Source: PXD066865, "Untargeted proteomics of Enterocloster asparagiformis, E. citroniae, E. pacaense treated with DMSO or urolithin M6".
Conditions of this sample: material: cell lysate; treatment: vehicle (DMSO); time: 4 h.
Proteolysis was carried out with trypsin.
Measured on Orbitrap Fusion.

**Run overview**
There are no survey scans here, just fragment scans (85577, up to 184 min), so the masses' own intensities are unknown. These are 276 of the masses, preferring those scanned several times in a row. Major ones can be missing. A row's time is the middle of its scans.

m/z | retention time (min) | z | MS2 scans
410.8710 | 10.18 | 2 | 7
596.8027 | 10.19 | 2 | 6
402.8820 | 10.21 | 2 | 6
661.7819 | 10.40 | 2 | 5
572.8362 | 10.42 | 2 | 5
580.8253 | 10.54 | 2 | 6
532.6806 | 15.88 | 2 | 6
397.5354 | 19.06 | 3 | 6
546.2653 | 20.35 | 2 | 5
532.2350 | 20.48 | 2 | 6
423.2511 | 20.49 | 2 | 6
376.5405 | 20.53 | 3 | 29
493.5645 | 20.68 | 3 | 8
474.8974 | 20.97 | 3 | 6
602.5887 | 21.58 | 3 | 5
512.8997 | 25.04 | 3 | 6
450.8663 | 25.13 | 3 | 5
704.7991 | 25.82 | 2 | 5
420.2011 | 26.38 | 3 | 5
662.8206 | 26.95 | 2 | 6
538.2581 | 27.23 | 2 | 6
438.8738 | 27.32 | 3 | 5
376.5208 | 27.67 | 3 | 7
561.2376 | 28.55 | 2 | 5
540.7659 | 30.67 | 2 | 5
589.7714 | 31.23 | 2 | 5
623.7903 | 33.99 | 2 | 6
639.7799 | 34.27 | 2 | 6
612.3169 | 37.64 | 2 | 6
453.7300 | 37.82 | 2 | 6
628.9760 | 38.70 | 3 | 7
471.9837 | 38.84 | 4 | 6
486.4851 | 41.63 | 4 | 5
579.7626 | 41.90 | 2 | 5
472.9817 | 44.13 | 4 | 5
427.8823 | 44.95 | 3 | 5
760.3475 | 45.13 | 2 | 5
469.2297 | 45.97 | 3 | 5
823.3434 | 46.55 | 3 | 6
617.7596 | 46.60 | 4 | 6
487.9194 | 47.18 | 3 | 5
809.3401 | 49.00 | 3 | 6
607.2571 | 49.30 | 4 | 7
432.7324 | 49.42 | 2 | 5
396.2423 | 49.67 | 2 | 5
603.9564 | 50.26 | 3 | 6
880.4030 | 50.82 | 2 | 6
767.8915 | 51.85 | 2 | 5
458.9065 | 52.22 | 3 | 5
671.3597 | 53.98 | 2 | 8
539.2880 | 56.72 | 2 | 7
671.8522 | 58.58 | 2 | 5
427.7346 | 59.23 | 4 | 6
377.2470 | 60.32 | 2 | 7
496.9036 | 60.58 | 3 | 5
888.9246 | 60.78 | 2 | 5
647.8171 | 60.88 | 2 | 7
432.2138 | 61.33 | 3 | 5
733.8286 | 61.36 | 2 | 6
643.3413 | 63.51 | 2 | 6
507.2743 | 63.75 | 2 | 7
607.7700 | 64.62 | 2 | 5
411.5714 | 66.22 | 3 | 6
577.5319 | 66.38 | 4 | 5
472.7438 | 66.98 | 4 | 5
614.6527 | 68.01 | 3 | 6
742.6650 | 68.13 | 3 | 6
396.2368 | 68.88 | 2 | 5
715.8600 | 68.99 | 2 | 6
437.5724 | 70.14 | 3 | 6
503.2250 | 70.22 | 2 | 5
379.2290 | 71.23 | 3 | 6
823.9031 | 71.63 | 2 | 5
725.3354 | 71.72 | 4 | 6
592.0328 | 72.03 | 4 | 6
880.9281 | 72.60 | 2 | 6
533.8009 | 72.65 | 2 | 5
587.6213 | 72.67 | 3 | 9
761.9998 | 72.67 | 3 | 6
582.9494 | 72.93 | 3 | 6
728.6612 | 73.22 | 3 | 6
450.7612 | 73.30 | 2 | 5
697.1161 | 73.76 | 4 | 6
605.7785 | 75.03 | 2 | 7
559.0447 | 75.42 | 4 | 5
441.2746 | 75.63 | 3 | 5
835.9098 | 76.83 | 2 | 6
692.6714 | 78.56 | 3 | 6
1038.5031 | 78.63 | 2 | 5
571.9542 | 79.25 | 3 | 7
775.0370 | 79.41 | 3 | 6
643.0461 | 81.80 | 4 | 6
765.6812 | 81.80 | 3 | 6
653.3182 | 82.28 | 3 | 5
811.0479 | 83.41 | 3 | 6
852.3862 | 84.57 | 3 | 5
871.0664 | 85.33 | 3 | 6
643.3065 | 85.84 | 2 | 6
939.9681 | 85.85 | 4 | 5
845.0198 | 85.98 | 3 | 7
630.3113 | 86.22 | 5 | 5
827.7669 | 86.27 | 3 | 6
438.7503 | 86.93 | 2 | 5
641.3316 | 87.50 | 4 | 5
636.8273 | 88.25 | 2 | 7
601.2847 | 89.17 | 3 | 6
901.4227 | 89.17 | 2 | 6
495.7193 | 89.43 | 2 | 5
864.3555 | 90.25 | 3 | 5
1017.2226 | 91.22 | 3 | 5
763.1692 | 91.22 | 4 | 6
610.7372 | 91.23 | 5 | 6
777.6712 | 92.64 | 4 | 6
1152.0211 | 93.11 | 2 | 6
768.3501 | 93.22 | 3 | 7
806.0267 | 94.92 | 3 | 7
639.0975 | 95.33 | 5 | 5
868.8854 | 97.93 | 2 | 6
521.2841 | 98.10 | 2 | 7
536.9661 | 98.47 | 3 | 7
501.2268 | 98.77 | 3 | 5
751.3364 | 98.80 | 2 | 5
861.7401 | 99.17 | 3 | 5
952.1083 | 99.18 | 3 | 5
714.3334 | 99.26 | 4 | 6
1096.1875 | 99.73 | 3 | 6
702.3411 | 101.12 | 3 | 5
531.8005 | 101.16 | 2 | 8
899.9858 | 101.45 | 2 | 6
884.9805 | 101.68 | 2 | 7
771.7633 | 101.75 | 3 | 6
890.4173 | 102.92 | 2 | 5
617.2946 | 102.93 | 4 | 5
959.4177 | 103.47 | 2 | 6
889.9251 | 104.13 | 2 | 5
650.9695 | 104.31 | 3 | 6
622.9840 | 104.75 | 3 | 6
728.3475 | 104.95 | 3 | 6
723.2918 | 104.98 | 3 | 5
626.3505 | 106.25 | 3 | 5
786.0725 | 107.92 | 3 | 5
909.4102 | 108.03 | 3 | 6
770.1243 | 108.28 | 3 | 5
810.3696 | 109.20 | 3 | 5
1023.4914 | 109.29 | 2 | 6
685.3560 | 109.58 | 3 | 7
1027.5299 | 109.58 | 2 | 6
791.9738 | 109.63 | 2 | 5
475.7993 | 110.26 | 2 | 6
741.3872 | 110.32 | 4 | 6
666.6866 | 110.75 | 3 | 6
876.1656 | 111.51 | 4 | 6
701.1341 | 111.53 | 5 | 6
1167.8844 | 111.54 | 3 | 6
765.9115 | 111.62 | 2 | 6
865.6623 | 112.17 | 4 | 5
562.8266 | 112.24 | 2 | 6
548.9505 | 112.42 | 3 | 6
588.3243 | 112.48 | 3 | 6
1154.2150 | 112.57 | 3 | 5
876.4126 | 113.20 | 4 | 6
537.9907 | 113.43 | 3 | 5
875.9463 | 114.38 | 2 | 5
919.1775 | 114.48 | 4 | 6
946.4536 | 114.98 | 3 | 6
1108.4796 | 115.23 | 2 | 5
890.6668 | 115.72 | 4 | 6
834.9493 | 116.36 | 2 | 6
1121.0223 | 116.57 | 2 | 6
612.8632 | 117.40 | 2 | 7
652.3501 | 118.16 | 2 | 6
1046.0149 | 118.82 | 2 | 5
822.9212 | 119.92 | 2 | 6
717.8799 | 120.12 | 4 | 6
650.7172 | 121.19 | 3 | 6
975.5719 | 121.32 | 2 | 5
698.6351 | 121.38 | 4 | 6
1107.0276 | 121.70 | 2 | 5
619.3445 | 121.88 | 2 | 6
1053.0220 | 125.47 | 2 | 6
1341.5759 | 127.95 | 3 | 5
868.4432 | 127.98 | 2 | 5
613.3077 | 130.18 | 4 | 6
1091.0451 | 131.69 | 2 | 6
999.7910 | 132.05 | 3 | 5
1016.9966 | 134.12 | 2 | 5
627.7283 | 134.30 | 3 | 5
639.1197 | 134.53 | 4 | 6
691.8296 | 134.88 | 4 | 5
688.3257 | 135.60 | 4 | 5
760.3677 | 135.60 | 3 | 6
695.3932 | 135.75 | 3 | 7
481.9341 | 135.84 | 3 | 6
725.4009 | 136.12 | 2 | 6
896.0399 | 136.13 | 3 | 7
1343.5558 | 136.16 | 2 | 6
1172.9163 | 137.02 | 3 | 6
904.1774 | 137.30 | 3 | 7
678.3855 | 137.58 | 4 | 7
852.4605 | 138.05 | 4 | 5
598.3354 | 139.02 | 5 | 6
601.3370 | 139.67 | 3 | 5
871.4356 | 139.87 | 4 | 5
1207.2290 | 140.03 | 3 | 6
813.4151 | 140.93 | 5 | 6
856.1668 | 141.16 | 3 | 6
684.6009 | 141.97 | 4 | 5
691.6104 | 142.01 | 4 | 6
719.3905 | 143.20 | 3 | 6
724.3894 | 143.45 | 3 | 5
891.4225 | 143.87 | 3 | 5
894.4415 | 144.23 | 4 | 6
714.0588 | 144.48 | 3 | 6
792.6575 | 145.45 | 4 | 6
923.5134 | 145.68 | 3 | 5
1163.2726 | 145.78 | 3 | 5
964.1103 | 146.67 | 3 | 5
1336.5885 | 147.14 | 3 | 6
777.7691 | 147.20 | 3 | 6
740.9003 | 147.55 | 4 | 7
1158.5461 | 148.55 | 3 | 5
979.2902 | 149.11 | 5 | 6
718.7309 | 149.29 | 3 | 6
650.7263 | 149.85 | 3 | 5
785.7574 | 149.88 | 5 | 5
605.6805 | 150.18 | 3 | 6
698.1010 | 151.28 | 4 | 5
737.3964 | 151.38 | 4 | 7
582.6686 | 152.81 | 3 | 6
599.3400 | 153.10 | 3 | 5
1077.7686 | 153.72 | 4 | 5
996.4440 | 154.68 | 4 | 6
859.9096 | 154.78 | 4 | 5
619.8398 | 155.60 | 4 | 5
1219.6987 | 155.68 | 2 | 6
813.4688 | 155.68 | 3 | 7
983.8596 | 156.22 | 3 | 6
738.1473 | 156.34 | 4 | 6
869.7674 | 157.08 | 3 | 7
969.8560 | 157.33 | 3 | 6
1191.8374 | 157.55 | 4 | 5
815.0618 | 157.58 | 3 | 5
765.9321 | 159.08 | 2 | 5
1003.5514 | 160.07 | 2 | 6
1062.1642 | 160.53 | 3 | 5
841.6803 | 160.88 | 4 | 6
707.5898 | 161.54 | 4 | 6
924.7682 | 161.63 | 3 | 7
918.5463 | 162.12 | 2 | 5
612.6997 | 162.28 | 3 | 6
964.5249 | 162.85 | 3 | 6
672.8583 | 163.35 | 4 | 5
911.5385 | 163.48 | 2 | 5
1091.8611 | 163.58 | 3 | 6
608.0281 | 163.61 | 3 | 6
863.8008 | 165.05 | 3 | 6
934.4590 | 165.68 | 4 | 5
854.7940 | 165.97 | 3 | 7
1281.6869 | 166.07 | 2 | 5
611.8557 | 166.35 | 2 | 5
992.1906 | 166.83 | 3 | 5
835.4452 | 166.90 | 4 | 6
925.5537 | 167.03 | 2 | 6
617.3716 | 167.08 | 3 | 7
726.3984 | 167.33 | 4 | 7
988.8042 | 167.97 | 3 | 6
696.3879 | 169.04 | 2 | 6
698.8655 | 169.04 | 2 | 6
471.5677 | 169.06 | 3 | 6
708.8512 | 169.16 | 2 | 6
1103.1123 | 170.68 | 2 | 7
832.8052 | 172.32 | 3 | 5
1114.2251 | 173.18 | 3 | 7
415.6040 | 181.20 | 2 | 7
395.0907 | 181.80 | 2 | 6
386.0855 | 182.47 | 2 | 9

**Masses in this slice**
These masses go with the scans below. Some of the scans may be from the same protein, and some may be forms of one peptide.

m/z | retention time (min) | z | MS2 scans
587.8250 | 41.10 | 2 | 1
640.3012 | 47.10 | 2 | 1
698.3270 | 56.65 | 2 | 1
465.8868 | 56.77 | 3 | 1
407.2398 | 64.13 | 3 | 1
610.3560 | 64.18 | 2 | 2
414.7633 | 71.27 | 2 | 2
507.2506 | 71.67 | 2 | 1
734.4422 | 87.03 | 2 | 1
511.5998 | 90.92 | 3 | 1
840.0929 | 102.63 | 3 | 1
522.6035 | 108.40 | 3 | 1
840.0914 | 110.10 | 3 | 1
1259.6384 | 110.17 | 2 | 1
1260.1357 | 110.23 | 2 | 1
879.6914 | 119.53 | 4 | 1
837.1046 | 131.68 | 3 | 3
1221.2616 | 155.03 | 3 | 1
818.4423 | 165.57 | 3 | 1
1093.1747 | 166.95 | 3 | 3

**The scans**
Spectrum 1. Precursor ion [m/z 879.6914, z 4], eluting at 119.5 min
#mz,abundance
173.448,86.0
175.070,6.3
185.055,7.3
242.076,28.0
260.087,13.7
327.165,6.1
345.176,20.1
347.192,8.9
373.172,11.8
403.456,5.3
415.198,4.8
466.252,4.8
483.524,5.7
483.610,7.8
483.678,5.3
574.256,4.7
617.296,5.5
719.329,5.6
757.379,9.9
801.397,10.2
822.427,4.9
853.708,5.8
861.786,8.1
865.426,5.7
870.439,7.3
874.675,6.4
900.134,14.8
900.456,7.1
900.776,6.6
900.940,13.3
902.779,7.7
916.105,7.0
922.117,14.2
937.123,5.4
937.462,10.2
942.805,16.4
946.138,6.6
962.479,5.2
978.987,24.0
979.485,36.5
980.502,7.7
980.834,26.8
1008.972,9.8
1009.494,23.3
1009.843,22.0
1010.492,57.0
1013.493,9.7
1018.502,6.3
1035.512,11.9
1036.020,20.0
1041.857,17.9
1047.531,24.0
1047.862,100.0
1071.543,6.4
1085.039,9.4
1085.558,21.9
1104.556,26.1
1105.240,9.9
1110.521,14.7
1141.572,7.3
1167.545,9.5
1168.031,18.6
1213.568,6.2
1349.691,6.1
Best candidate: DSGINSIEDLDGKVIGVAQGSTSQKGFEAYVAEK as its M+3 isotope
Estimated probability: 0.90
Matched peaks: 175.070 is a2; 185.055 is b2-H2O; 242.076 is b3-H2O; 260.087 is b3; 345.176 is a4; 347.192 is y3; 373.172 is b4; 574.256 is b6; 801.397 is y15^2; 865.426 is y16^2; 874.675 is p-NH3^4; 900.940 is y17^2; 942.805 is y27^3; 978.987 is y19^2; 979.485 is y19^2 13C; 980.502 is y28^3; 980.834 is y28^3 13C; 1013.493 is y9; 1035.512 is y20^2; 1036.020 is y20^2 13C; 1047.531 is y30^3; 1047.862 is y30^3 13C; 1141.572 is y10

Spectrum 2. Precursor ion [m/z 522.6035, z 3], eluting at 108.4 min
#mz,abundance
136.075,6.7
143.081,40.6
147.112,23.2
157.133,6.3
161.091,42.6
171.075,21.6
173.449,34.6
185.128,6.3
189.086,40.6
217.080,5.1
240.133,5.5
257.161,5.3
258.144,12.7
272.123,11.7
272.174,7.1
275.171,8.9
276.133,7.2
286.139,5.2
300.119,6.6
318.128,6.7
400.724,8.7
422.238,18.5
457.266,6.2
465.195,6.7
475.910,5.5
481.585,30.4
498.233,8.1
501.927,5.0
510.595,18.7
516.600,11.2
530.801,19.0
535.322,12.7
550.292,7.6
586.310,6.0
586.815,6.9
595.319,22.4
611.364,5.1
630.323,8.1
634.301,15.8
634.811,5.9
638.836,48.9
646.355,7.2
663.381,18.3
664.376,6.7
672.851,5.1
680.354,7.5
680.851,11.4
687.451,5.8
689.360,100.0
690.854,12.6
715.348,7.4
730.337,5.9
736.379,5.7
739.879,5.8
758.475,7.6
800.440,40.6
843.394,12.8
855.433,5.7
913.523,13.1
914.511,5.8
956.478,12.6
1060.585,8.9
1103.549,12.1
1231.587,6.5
Best candidate: STTSEFLHQIFQK
Estimated probability: 0.99
Matched peaks: 147.112 is y1; 161.091 is a2; 171.075 is b2-H2O; 189.086 is b2; 217.080 is SE internal; 257.161 is y2-H2O; 258.144 is y2-NH3; 272.123 is b3-H2O; 275.171 is y2; 276.133 is FQ internal; 300.119 is TSE-H2O internal; 318.128 is TSE internal; 400.724 is y6^2; 422.238 is y3; 457.266 is y7^2; 465.195 is TSEF internal; 516.600 is p-H2O^3; 530.801 is y8^2; 535.322 is y4; 586.310 is y9-H2O^2; 586.815 is y9-H2O^2 13C; 595.319 is y9^2; 630.323 is y10-NH3^2; 638.836 is y10^2; 646.355 is y5-NH3; 663.381 is y5; 680.354 is y11-H2O^2; 680.851 is y11-NH3^2; 689.360 is y11^2; 739.879 is y12^2; 800.440 is y6; 913.523 is y7; 1060.585 is y8

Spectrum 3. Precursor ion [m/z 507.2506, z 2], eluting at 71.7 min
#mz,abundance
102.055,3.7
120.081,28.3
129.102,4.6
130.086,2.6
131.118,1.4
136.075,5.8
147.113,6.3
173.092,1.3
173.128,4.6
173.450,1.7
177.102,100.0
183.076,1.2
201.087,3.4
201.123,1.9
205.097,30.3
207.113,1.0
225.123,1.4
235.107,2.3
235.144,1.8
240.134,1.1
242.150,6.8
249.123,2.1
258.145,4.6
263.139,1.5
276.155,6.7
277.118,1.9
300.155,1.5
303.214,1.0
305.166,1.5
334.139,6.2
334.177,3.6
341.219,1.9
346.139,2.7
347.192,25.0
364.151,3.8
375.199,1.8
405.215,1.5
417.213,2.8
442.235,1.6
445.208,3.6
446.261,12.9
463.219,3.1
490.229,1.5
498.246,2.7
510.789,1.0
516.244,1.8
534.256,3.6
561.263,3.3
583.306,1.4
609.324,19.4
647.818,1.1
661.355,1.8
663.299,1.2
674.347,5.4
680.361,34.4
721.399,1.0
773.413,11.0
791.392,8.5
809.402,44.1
Best candidate: GFEAYVAEK
Estimated probability: 0.99
Matched peaks: 102.055 is immonium E; 120.081 is immonium F; 129.102 is y1-H2O; 130.086 is y1-NH3; 136.075 is immonium Y; 147.113 is y1; 173.092 is EA-CO internal; 177.102 is a2; 183.076 is EA-H2O internal; 201.087 is EA internal; 205.097 is b2; 207.113 is AY-CO internal; 235.107 is AY internal; 235.144 is YV-CO internal; 249.123 is FE-CO internal; 258.145 is y2-H2O; 263.139 is YV internal; 276.155 is y2; 277.118 is FE internal; 300.155 is VAE internal; 305.166 is y5^2; 334.139 is b3; 334.177 is AYV internal; 346.139 is EAY-H2O internal; 347.192 is y3; 364.151 is EAY internal; 405.215 is AYVA internal; 446.261 is y4; 463.219 is EAYV internal; 498.246 is p-H2O^2; 609.324 is y5; 680.361 is y6; 791.392 is y7-H2O; 809.402 is y7

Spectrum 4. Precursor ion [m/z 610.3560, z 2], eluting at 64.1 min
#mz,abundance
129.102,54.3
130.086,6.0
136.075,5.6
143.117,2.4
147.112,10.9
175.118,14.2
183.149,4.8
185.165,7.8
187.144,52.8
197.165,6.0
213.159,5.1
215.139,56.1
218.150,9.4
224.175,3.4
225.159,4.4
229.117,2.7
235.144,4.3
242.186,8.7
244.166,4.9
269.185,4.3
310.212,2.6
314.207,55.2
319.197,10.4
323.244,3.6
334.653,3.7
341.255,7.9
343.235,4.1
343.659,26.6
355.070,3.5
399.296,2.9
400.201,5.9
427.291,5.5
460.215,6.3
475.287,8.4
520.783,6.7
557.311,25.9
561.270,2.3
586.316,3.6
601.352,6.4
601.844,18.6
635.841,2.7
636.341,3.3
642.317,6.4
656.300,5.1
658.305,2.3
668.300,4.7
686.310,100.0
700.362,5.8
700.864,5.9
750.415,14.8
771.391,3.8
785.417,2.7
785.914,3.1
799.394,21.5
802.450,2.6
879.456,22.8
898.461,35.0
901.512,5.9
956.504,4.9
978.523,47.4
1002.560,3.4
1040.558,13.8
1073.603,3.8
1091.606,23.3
Best candidate: KLVEFQGVTAK
Estimated probability: 0.99
Matched peaks: 129.102 is y1-H2O; 130.086 is y1-NH3; 147.112 is y1; 218.150 is y2; 224.175 is b2-H2O; 225.159 is b2-NH3; 242.186 is b2; 319.197 is y3; 323.244 is b3-H2O; 341.255 is b3; 475.287 is y5; 586.316 is y6-NH3; 601.352 is p-H2O^2; 601.844 is p-NH3^2; 750.415 is y7; 785.417 is b7-NH3; 802.450 is b7; 879.456 is y8; 901.512 is b8; 978.523 is y9; 1002.560 is b9; 1073.603 is b10; 1091.606 is y10

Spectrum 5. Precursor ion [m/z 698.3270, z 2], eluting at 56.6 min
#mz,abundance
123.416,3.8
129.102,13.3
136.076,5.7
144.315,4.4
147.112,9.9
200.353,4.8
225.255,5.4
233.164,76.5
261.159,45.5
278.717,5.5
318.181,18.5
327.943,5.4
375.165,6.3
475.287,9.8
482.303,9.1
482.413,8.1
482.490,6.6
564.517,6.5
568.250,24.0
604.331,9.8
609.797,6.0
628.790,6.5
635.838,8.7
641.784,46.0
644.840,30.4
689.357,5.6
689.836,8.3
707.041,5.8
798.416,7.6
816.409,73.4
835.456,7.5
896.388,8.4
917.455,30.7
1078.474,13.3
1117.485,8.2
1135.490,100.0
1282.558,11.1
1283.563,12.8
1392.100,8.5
Best candidate: IFGC[+58.0055]TPDEAKEK
Estimated probability: 0.90
Matched peaks: 129.102 is y1-H2O; 147.112 is y1; 233.164 is a2; 261.159 is b2; 318.181 is b3; 475.287 is y4; 568.250 is y10^2; 604.331 is y5; 641.784 is y11^2; 816.409 is y7; 917.455 is y8; 1078.474 is y9; 1117.485 is y10-H2O; 1135.490 is y10; 1282.558 is y11; 1283.563 is y11 13C

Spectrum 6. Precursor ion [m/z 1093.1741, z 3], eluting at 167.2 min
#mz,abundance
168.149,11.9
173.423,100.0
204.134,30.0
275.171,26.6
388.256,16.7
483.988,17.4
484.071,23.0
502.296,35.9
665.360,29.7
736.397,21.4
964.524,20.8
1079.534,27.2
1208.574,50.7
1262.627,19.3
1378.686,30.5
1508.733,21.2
Best candidate: TDVPC[+58.0055]FSLLNTATGEYEGLEDDLAYNIAGK
Estimated probability: 0.90
Matched peaks: 204.134 is y2; 275.171 is y3; 388.256 is y4; 502.296 is y5; 665.360 is y6; 736.397 is y7; 1079.534 is y10; 1208.574 is y11; 1378.686 is y13

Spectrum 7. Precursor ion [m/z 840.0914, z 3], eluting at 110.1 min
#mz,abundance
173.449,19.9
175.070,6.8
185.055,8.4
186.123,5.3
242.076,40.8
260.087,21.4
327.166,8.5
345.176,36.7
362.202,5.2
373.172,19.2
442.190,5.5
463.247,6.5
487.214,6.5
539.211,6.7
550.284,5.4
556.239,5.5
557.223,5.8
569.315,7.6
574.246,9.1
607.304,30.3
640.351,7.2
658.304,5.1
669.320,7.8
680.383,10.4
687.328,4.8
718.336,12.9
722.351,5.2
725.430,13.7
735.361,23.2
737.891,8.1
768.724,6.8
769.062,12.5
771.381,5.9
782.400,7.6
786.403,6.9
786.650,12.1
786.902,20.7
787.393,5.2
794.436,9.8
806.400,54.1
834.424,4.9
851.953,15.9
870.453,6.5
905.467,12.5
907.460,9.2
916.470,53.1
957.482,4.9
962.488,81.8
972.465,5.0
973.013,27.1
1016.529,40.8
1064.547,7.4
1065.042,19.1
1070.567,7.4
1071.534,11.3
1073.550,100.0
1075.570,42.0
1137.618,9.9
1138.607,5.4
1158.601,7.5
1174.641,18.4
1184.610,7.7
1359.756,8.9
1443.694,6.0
Best candidate: DSGINSIEDLDGKVIGVAQGSTSQK
Estimated probability: 0.99
Matched peaks: 175.070 is a2; 185.055 is b2-H2O; 186.123 is GK internal; 242.076 is b3-H2O; 260.087 is b3; 345.176 is y3-NH3; 362.202 is y3; 373.172 is b4; 463.247 is y4; 487.214 is b5; 550.284 is y5; 556.239 is b6-H2O; 557.223 is b6-NH3; 574.246 is b6; 607.304 is y6; 669.320 is b7-H2O; 680.383 is y14^2; 687.328 is b7; 718.336 is y7-NH3; 722.351 is b14^2; 735.361 is y7; 737.891 is y15^2; 794.436 is y16^2; 806.400 is y8; 851.953 is y17^2; 905.467 is y9; 907.460 is y18-H2O^2; 916.470 is y18^2; 962.488 is y10; 973.013 is y19^2; 1016.529 is y20^2; 1064.547 is y21-H2O^2; 1065.042 is y21-NH3^2; 1073.550 is y21^2; 1075.570 is y11; 1158.601 is y23^2; 1174.641 is y12; 1359.756 is y14; 1443.694 is b14

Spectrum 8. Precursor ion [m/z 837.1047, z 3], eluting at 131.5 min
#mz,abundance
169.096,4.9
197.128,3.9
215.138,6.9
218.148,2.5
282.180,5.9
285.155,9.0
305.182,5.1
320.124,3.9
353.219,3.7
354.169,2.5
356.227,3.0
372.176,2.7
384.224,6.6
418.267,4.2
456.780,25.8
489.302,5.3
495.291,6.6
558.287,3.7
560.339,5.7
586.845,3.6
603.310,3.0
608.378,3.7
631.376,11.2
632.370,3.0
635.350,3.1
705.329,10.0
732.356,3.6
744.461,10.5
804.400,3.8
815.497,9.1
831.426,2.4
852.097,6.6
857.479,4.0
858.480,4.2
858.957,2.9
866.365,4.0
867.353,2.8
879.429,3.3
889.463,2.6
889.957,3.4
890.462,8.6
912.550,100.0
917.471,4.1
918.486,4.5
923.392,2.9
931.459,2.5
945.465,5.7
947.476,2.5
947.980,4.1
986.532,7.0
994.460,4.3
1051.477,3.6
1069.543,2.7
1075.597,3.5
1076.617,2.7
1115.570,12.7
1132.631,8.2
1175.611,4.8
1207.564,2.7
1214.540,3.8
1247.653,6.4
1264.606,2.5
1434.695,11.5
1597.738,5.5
Best candidate: GINVKPTFEEFDGYPALAAALSAK
Estimated probability: 0.99
Matched peaks: 169.096 is PA internal; 218.148 is y2; 282.180 is PAL internal; 285.155 is b3; 305.182 is y3; 320.124 is FDG internal; 353.219 is PALA internal; 356.227 is a4; 384.224 is b4; 418.267 is y4; 456.780 is y10^2; 489.302 is y5; 495.291 is b5-NH3; 558.287 is b10^2; 560.339 is y6; 631.376 is y7; 744.461 is y8; 815.497 is y9; 831.426 is p-NH3^3; 857.479 is b8; 858.480 is b8 13C; 912.550 is y10; 931.459 is b17-NH3^2; 986.532 is b9; 1075.597 is y11; 1115.570 is b10; 1132.631 is y12; 1247.653 is y13; 1434.695 is b13; 1597.738 is b14

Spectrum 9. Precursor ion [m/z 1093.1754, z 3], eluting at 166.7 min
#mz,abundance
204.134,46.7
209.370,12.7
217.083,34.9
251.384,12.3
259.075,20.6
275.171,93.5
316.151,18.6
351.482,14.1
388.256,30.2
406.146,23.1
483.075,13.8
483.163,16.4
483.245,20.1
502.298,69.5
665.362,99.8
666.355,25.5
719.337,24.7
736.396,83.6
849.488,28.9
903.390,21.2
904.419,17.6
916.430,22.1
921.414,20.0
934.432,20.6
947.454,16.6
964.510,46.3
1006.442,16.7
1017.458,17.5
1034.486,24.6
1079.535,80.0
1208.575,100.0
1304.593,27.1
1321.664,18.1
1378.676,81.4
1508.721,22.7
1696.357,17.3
The same precursor as scan 6 and at about the same time. The peaks in common include that scan's y3, y4, y5, y6, y7, y10, y11 and y13.
Best candidate: TDVPC[+58.0055]FSLLNTATGEYEGLEDDLAYNIAGK
Estimated probability: 0.90
Matched peaks: 204.134 is y2; 217.083 is b2; 259.075 is PC[+58.0055] internal; 275.171 is y3; 316.151 is b3; 388.256 is y4; 406.146 is PC[+58.0055]F internal; 502.298 is y5; 665.362 is y6; 736.396 is y7; 849.488 is y8; 903.390 is b8-H2O; 921.414 is b8; 964.510 is y9; 1034.486 is b9; 1079.535 is y10; 1208.575 is y11; 1321.664 is y12; 1378.676 is y13

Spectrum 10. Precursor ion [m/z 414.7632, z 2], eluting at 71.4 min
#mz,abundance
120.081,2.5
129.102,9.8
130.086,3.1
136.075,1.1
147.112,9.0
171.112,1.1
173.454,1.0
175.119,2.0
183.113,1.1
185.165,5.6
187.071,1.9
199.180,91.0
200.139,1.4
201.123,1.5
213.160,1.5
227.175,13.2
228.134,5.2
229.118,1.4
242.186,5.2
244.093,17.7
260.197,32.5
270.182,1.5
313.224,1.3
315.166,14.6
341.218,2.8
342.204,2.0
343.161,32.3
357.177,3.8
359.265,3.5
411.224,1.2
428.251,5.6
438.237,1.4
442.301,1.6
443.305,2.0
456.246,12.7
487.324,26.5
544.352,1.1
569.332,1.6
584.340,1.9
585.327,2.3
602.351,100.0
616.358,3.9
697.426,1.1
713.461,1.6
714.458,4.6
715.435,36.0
Best candidate: IIDAGVLK
Estimated probability: 0.99
Matched peaks: 129.102 is y1-H2O; 130.086 is y1-NH3; 147.112 is y1; 185.165 is VL-CO internal; 187.071 is DA internal; 199.180 is a2; 201.123 is ID-CO internal; 213.160 is VL internal; 227.175 is b2; 228.134 is AGV internal; 229.118 is ID internal; 242.186 is y2-H2O; 244.093 is DAG internal; 260.197 is y2; 270.182 is GVL internal; 341.218 is AGVL internal; 342.204 is b3; 343.161 is DAGV internal; 357.177 is IDAG internal; 359.265 is y3; 487.324 is y5; 569.332 is b6; 584.340 is y6-H2O; 585.327 is y6-NH3; 602.351 is y6; 697.426 is y7-H2O; 715.435 is y7

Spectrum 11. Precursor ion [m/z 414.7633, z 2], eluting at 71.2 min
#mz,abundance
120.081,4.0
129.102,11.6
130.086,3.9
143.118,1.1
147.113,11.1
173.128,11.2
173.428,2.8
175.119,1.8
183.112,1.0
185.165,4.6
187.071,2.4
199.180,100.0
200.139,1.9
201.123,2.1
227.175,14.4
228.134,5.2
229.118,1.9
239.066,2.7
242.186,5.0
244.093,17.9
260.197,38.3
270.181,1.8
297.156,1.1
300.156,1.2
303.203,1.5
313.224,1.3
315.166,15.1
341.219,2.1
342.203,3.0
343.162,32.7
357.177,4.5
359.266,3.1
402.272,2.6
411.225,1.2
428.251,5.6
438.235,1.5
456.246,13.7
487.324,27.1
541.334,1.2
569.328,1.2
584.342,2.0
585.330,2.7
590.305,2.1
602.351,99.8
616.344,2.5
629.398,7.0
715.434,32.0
Same precursor as scan 10 and at about the same time. Shared peaks include that scan's b3, b6, y1, y2, y3, y5, y6 and y7.
Best candidate: IIDAGVLK
Estimated probability: 0.99
Matched peaks: 129.102 is y1-H2O; 130.086 is y1-NH3; 147.113 is y1; 187.071 is DA internal; 199.180 is a2; 201.123 is ID-CO internal; 227.175 is b2; 228.134 is AGV internal; 229.118 is ID internal; 242.186 is y2-H2O; 244.093 is DAG internal; 260.197 is y2; 270.181 is GVL internal; 300.156 is IDA internal; 341.219 is AGVL internal; 342.203 is b3; 343.162 is DAGV internal; 357.177 is IDAG internal; 359.266 is y3; 487.324 is y5; 541.334 is a6; 569.328 is b6; 584.342 is y6-H2O; 585.330 is y6-NH3; 602.351 is y6; 715.434 is y7

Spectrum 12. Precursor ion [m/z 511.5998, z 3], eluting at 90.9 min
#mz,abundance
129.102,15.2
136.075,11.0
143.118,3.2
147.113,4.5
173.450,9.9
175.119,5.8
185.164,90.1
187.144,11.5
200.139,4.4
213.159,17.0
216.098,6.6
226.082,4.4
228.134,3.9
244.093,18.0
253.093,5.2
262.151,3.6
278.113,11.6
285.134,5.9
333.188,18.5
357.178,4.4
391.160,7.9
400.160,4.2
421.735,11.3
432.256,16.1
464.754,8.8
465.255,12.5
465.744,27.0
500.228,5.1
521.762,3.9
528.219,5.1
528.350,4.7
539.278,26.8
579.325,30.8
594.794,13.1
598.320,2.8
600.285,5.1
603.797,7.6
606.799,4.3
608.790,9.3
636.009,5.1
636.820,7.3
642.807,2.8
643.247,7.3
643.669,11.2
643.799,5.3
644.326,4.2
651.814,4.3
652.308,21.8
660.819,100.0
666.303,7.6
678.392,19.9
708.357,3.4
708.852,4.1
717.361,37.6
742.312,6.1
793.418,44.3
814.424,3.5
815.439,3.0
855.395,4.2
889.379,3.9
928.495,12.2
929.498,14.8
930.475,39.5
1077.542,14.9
Best candidate: VINEFHDVFVASR
Estimated probability: 0.99
Matched peaks: 175.119 is y1; 185.164 is a2; 200.139 is IN-CO internal; 213.159 is b2; 216.098 is NE-CO internal; 226.082 is NE-H2O internal; 228.134 is IN internal; 244.093 is NE internal; 253.093 is HD internal; 262.151 is y2; 285.134 is FH internal; 333.188 is y3; 357.178 is INE internal; 391.160 is NEF internal; 400.160 is FHD internal; 432.256 is y4; 465.744 is y8^2; 528.219 is NEFH internal; 539.278 is y9^2; 579.325 is y5; 594.794 is y10-H2O^2; 603.797 is y10^2; 651.814 is y11-H2O^2; 652.308 is y11-NH3^2; 660.819 is y11^2; 678.392 is y6; 708.357 is y12-H2O^2; 708.852 is y12-NH3^2; 717.361 is y12^2; 793.418 is y7; 855.395 is b7; 930.475 is y8; 1077.542 is y9

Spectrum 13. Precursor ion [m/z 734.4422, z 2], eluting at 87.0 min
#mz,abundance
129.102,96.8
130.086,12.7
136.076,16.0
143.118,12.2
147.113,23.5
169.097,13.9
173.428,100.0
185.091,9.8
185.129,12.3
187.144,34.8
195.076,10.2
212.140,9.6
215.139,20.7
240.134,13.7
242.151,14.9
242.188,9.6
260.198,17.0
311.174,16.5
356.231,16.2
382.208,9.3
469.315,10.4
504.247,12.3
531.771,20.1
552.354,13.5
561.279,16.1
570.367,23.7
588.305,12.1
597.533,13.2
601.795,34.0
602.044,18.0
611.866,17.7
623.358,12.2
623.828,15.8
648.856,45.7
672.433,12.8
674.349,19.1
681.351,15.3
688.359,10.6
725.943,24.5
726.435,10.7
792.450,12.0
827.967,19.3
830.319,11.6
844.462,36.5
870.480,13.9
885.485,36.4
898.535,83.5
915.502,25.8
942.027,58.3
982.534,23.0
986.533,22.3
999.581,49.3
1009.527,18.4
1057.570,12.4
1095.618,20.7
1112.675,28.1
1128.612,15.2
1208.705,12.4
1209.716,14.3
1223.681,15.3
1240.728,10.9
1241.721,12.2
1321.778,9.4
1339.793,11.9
Best candidate: KVQLTPEGEILLK
Estimated probability: 0.99
Matched peaks: 129.102 is y1-H2O; 130.086 is y1-NH3; 147.113 is y1; 242.188 is y2-H2O; 260.198 is y2; 356.231 is b3; 469.315 is b4; 552.354 is b5-H2O; 570.367 is b5; 611.866 is y11-H2O^2; 672.433 is y6; 725.943 is p-NH3^2; 898.535 is y8; 982.534 is b9; 999.581 is y9; 1095.618 is b10; 1112.675 is y10; 1208.705 is b11; 1209.716 is b11 13C; 1223.681 is y11-NH3; 1240.728 is y11; 1241.721 is y11 13C; 1321.778 is b12; 1339.793 is y12
Looks chimeric with: GIPAAAAAGIVAGNADK/2 at m/z 733.90, with 504.247 is y5; 623.358 is b8; 674.349 is y7; 844.462 is y9; 915.502 is y10; 986.533 is y11; 1057.570 is y12; 1128.612 is y13

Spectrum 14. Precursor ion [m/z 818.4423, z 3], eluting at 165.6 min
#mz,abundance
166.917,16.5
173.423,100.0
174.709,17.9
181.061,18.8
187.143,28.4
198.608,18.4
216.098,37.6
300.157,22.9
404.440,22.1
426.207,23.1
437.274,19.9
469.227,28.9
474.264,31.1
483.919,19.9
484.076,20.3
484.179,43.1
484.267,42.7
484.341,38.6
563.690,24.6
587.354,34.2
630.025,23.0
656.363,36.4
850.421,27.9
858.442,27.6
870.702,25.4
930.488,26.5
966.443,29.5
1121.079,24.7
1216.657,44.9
Best candidate: SQLDLVPEIELSSNDLLIDLAR
Estimated probability: 0.60
Also possible: something unlisted [0.40]
Matched peaks: 216.098 is b2; 300.157 is DLA internal; 469.227 is PEIE internal; 474.264 is y4; 587.354 is y5; 656.363 is b6; 1216.657 is y11

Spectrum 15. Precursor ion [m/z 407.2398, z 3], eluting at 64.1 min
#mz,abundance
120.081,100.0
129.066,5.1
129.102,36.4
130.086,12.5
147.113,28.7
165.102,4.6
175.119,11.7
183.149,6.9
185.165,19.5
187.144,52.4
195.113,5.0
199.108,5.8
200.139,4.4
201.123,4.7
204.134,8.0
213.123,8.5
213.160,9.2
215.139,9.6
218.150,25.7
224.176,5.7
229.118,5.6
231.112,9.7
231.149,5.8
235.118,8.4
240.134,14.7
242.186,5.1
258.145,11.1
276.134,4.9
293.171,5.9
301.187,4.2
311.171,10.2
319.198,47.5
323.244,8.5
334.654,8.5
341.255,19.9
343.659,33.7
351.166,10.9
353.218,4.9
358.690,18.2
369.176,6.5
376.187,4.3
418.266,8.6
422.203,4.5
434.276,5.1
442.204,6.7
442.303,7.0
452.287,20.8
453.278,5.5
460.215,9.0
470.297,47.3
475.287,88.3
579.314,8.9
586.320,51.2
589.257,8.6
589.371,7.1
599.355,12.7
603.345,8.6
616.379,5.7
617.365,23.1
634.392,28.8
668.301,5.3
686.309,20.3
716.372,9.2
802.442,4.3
The same neutral mass as scan 4, in a different charge state and at about the same time. Recurring here: that scan's b2, b3, b7, y1, y2, y3 and y5.
Best candidate: KLVEFQGVTAK
Estimated probability: 0.99
Matched peaks: 120.081 is immonium F; 129.102 is y1-H2O; 130.086 is y1-NH3; 147.113 is y1; 185.165 is LV-CO internal; 200.139 is y2-H2O; 201.123 is y2-NH3; 213.160 is LV internal; 218.150 is y2; 224.176 is b2-H2O; 229.118 is VE internal; 240.134 is GVT-H2O internal; 242.186 is b2; 258.145 is GVT internal; 276.134 is FQ internal; 293.171 is y6-H2O^2; 301.187 is y3-H2O; 319.198 is y3; 323.244 is b3-H2O; 341.255 is b3; 376.187 is VEF internal; 418.266 is y4; 442.303 is a4; 452.287 is b4-H2O; 470.297 is b4; 475.287 is y5; 586.320 is y6-NH3; 589.371 is a5; 599.355 is b5-H2O; 603.345 is y6; 617.365 is b5; 802.442 is b7

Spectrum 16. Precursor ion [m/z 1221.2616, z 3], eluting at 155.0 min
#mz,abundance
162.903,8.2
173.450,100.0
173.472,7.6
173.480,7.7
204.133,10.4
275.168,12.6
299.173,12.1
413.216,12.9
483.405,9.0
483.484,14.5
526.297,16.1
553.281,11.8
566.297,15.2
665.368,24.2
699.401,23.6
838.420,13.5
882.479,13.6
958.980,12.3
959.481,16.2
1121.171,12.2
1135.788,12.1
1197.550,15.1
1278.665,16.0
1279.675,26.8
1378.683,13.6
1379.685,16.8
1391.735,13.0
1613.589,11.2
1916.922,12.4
Best candidate: VGVKTDVPC[+58.0055]FSLLNTATGEYEGLEDDLAYNIAGK as its M+1 isotope
Estimated probability: 0.60
Also possible: something unlisted [0.40]
Matched peaks: 204.133 is y2; 275.168 is y3; 699.401 is b7; 1378.683 is y13; 1379.685 is y13 13C

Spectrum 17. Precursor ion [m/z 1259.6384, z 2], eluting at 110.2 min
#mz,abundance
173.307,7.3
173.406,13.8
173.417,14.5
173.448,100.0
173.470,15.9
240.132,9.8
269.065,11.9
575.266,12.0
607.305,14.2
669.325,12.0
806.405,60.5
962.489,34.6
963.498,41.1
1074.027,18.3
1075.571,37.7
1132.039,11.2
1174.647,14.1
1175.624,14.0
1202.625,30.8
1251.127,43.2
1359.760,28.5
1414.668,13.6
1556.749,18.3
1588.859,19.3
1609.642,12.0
The same neutral mass as scan 7, in a different charge state and at about the same time. The peaks in common include that scan's y6, y8, y10, y11, y12 and y14.
Best candidate: DSGINSIEDLDGKVIGVAQGSTSQK
Estimated probability: 0.90
Matched peaks: 607.305 is y6; 669.325 is b7-H2O; 806.405 is y8; 962.489 is y10; 963.498 is y10 13C; 1075.571 is y11; 1174.647 is y12; 1251.127 is p-NH3^2; 1359.760 is y14

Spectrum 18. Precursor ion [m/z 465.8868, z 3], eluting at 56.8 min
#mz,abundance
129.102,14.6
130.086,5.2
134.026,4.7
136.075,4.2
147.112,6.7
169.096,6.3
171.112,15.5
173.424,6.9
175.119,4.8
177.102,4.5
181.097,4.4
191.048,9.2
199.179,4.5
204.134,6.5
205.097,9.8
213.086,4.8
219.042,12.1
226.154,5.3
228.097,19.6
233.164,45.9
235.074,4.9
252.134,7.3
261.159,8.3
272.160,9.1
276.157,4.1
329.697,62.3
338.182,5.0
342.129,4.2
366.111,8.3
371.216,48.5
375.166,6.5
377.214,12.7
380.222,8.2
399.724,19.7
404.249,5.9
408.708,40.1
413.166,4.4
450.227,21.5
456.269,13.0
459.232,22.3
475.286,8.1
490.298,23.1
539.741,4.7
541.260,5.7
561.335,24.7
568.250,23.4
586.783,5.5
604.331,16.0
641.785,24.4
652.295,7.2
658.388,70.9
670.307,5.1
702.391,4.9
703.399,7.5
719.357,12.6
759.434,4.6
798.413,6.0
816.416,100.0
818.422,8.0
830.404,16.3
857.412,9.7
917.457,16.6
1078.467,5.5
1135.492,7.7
Same neutral mass as scan 5, in a different charge state and at about the same time. Shared peaks include that scan's y4, y5, y7, y8, y9, y10, y10^2 and y11^2.
Best candidate: IFGC[+58.0055]TPDEAKEK
Estimated probability: 0.90
Matched peaks: 129.102 is y1-H2O; 130.086 is y1-NH3; 147.112 is y1; 177.102 is FG-CO internal; 191.048 is GC[+58.0055]-CO internal; 205.097 is FG internal; 213.086 is PD internal; 219.042 is GC[+58.0055] internal; 233.164 is a2; 261.159 is b2; 276.157 is y2; 342.129 is PDE internal; 366.111 is FGC[+58.0055] internal; 404.249 is y3; 408.708 is y7^2; 413.166 is PDEA internal; 450.227 is y8-H2O^2; 459.232 is y8^2; 475.286 is y4; 539.741 is y9^2; 541.260 is PDEAK internal; 568.250 is y10^2; 604.331 is y5; 641.785 is y11^2; 670.307 is PDEAKE internal; 719.357 is y6; 816.416 is y7; 917.457 is y8; 1078.467 is y9; 1135.492 is y10
Looks chimeric with: IGTPAITTR/2 at m/z 465.27, with 171.112 is b2; 175.119 is y1; 272.160 is b3; 377.214 is y3; 490.298 is y4; 561.335 is y5; 658.388 is y6; 759.434 is y7

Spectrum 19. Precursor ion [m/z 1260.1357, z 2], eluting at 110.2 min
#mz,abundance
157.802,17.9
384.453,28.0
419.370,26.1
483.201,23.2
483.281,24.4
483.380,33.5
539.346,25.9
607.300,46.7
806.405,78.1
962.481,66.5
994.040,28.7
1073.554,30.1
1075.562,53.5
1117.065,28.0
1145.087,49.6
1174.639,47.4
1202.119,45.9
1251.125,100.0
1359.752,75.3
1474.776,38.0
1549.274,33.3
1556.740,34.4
Best candidate: DSGINSIEDLDGKVIGVAQGSTSQK as its M+1 isotope
Estimated probability: 0.90
Matched peaks: 607.300 is y6; 806.405 is y8; 962.481 is y10; 1073.554 is y21^2; 1075.562 is y11; 1174.639 is y12; 1202.119 is y24^2; 1251.125 is p-NH3^2; 1359.752 is y14; 1474.776 is y15

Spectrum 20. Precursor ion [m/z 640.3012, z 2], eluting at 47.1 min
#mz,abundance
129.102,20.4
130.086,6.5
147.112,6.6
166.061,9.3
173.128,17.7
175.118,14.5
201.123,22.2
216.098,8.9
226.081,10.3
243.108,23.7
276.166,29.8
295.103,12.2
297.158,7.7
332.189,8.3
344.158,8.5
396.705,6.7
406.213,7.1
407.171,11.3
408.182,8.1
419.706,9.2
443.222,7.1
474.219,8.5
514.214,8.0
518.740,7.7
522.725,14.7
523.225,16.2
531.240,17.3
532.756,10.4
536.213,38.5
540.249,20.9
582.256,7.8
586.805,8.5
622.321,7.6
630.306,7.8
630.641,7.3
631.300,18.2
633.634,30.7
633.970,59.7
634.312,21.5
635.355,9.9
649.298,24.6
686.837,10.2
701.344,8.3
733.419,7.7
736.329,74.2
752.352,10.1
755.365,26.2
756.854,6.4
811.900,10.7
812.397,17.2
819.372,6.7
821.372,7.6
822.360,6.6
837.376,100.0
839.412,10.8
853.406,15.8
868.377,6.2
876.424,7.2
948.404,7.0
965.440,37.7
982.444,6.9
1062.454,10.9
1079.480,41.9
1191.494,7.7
Best candidate: VTNQTSIEC[+58.0055]AR
Estimated probability: 0.90
Matched peaks: 173.128 is a2; 175.118 is y1; 201.123 is b2; 216.098 is TN internal; 243.108 is NQ internal; 297.158 is b3-H2O; 344.158 is TNQ internal; 407.171 is y3; 443.222 is b4; 474.219 is y8-H2O^2; 531.240 is y9-H2O^2; 536.213 is y4; 540.249 is y9^2; 582.256 is y10-NH3^2; 631.300 is b6; 649.298 is y5; 736.329 is y6; 819.372 is y7-H2O; 837.376 is y7; 948.404 is y8-NH3; 965.440 is y8; 1062.454 is y9-NH3; 1079.480 is y9

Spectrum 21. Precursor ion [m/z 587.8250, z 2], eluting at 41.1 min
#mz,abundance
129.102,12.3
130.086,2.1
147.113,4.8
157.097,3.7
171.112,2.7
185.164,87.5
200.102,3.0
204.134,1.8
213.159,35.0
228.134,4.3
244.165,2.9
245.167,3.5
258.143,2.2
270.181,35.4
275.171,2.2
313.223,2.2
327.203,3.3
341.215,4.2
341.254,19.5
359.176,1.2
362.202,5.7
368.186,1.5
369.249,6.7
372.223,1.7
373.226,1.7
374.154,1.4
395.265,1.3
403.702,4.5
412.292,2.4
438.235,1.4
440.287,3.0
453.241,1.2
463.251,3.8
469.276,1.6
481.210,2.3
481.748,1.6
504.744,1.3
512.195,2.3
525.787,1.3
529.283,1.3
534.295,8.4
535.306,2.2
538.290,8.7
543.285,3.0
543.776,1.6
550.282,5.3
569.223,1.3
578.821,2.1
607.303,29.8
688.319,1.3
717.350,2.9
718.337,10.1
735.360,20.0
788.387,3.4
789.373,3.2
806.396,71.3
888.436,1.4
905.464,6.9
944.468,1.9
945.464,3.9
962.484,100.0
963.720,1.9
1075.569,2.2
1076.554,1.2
Relative to scan 7, the neutral mass is about 1343.62 Da lighter. Recurring here: scan 7's y4, y5, y6, y7, y8, y9, y10 and y11.
Best candidate: VIGVAQGSTSQK
Estimated probability: 0.99
Matched peaks: 129.102 is y1-H2O; 130.086 is y1-NH3; 147.113 is y1; 157.097 is GV internal; 171.112 is IG internal; 185.164 is a2; 200.102 is AQ internal; 213.159 is b2; 228.134 is GVA internal; 258.143 is y2-NH3; 270.181 is b3; 275.171 is y2; 341.215 is IGVA internal; 341.254 is a4; 359.176 is y7-H2O^2; 362.202 is y3; 368.186 is y7^2; 369.249 is b4; 403.702 is y8^2; 412.292 is a5; 440.287 is b5; 453.241 is y9^2; 463.251 is y4; 481.748 is y10^2; 529.283 is y11-H2O^2; 538.290 is y11^2; 550.282 is y5; 578.821 is p-H2O^2; 607.303 is y6; 717.350 is y7-H2O; 718.337 is y7-NH3; 735.360 is y7; 788.387 is y8-H2O; 789.373 is y8-NH3; 806.396 is y8; 888.436 is y9-NH3; 905.464 is y9; 945.464 is y10-NH3; 962.484 is y10; 1075.569 is y11

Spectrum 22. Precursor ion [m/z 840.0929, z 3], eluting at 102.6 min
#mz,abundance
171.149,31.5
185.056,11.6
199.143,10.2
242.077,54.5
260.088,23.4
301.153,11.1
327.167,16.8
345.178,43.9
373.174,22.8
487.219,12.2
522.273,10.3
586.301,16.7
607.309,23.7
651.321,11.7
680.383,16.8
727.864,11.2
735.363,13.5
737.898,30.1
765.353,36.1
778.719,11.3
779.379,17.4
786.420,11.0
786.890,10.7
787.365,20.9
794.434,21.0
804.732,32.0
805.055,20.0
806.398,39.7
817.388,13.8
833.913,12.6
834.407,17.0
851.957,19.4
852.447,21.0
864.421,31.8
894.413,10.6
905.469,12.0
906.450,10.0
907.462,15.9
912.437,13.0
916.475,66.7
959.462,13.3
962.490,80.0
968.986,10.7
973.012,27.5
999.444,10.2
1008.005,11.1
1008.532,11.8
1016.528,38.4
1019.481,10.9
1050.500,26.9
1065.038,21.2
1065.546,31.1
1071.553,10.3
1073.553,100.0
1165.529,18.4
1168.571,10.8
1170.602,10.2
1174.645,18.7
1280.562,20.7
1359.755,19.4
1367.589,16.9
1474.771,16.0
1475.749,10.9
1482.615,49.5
Same precursor as scan 7, but 7 min earlier. Shared peaks include that scan's y14^2, y15^2, y16^2, y17^2, y18^2, y19^2, y20^2 and y21^2.
Best candidate: DSGINSIEDLDGKVIGVAQGSTSQK
Estimated probability: 0.99
Matched peaks: 185.056 is b2-H2O; 242.077 is b3-H2O; 260.088 is b3; 301.153 is DGK internal; 345.178 is y3-NH3; 373.174 is b4; 487.219 is b5; 607.309 is y6; 680.383 is y14^2; 735.363 is y7; 737.898 is y15^2; 794.434 is y16^2; 806.398 is y8; 834.407 is p-NH3^3; 851.957 is y17^2; 905.469 is y9; 907.462 is y18-H2O^2; 916.475 is y18^2; 962.490 is y10; 973.012 is y19^2; 1008.005 is y20-NH3^2; 1016.528 is y20^2; 1065.038 is y21-NH3^2; 1065.546 is y21-NH3^2 13C; 1073.553 is y21^2; 1174.645 is y12; 1359.755 is y14; 1474.771 is y15

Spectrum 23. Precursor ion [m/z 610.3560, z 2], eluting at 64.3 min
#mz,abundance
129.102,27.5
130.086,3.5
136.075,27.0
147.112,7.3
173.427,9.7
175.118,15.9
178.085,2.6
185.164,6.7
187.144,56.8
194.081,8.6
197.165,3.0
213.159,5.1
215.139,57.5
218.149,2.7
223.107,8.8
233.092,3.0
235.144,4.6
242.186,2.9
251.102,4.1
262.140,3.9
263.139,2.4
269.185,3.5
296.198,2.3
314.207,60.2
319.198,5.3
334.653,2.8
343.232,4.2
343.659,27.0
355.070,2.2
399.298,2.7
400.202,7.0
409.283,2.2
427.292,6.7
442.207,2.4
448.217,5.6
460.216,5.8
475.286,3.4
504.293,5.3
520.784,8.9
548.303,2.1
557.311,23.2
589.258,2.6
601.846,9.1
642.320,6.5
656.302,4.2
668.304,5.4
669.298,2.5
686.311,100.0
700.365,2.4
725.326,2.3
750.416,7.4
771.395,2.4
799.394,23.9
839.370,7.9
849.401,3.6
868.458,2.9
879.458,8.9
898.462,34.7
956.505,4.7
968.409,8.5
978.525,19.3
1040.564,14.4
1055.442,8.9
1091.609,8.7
Same precursor as scan 4 and at about the same time. The peaks in common include that scan's y1, y2, y3, y5, y7, y8, y9 and y10.
Best candidate: KLVEFQGVTAK
Estimated probability: 0.90
Matched peaks: 129.102 is y1-H2O; 130.086 is y1-NH3; 147.112 is y1; 218.149 is y2; 242.186 is b2; 319.198 is y3; 475.286 is y5; 601.846 is p-NH3^2; 750.416 is y7; 879.458 is y8; 978.525 is y9; 1091.609 is y10

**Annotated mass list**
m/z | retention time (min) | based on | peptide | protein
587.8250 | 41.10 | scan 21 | VIGVAQGSTSQK | ABC transporter, substrate-binding protein, family 3 (C0CU18)
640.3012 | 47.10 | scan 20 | VTNQTSIEC[+58.0055]AR | DNA-binding transcriptional LysR family regulator (A0A3E2VF87)
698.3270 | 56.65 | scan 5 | IFGC[+58.0055]TPDEAKEK | ABC transporter, substrate-binding protein, family 3 (C0CU18)
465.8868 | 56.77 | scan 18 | IFGC[+58.0055]TPDEAKEK | ABC transporter, substrate-binding protein, family 3 (C0CU18)
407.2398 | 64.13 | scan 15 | KLVEFQGVTAK | ABC transporter, substrate-binding protein, family 3 (C0CU18)
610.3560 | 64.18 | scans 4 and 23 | KLVEFQGVTAK | ABC transporter, substrate-binding protein, family 3 (C0CU18)
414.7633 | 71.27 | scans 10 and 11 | IIDAGVLK | ABC transporter, substrate-binding protein, family 3 (C0CU18)
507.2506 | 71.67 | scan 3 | GFEAYVAEK | ABC transporter, substrate-binding protein, family 3 (C0CU18)
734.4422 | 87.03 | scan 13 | KVQLTPEGEILLK | DNA-binding transcriptional LysR family regulator (A0A3E2VF87)
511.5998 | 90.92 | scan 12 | VINEFHDVFVASR | DNA-binding transcriptional LysR family regulator (A0A3E2VF87)
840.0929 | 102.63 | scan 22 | DSGINSIEDLDGKVIGVAQGSTSQK | ABC transporter, substrate-binding protein, family 3 (C0CU18)
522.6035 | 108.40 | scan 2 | STTSEFLHQIFQK | DNA-binding transcriptional LysR family regulator (A0A3E2VF87)
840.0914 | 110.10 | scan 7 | DSGINSIEDLDGKVIGVAQGSTSQK | ABC transporter, substrate-binding protein, family 3 (C0CU18)
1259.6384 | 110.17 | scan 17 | DSGINSIEDLDGKVIGVAQGSTSQK | ABC transporter, substrate-binding protein, family 3 (C0CU18)
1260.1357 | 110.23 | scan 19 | DSGINSIEDLDGKVIGVAQGSTSQK as its M+1 isotope | ABC transporter, substrate-binding protein, family 3 (C0CU18)
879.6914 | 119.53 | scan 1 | DSGINSIEDLDGKVIGVAQGSTSQKGFEAYVAEK as its M+3 isotope | ABC transporter, substrate-binding protein, family 3 (C0CU18)
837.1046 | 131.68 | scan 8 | GINVKPTFEEFDGYPALAAALSAK | ABC transporter, substrate-binding protein, family 3 (C0CU18)
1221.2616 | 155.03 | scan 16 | VGVKTDVPC[+58.0055]FSLLNTATGEYEGLEDDLAYNIAGK as its M+1 isotope (uncertain) | ABC transporter, substrate-binding protein, family 3 (C0CU18), if the peptide is right
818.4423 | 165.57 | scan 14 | SQLDLVPEIELSSNDLLIDLAR (uncertain) | DNA-binding transcriptional LysR family regulator (A0A3E2VF87), if the peptide is right
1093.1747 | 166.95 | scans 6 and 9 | TDVPC[+58.0055]FSLLNTATGEYEGLEDDLAYNIAGK | ABC transporter, substrate-binding protein, family 3 (C0CU18)

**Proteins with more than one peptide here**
- Scans 1, 3, 4, 5, 6, 7, 8, 9, 10, 11, 15, 17, 18, 19, 21, 22 and 23: 9 peptides of ABC transporter, substrate-binding protein, family 3 (CLOSTASPAR_00467, C0CU18, [Clostridium] asparagiforme). These scans cover residues 69-76, 81-133 and 179-236 of its 306 residues. Scan 16 may belong here too.
- Scans 2, 12, 13 and 20: 4 peptides of DNA-binding transcriptional LysR family regulator (ABID13_000099, A0A3E2VF87, Enterocloster citroniae). These scans cover residues 56-68, 126-136, 163-175 and 202-214 of its 292 residues. Scan 14 may belong here too.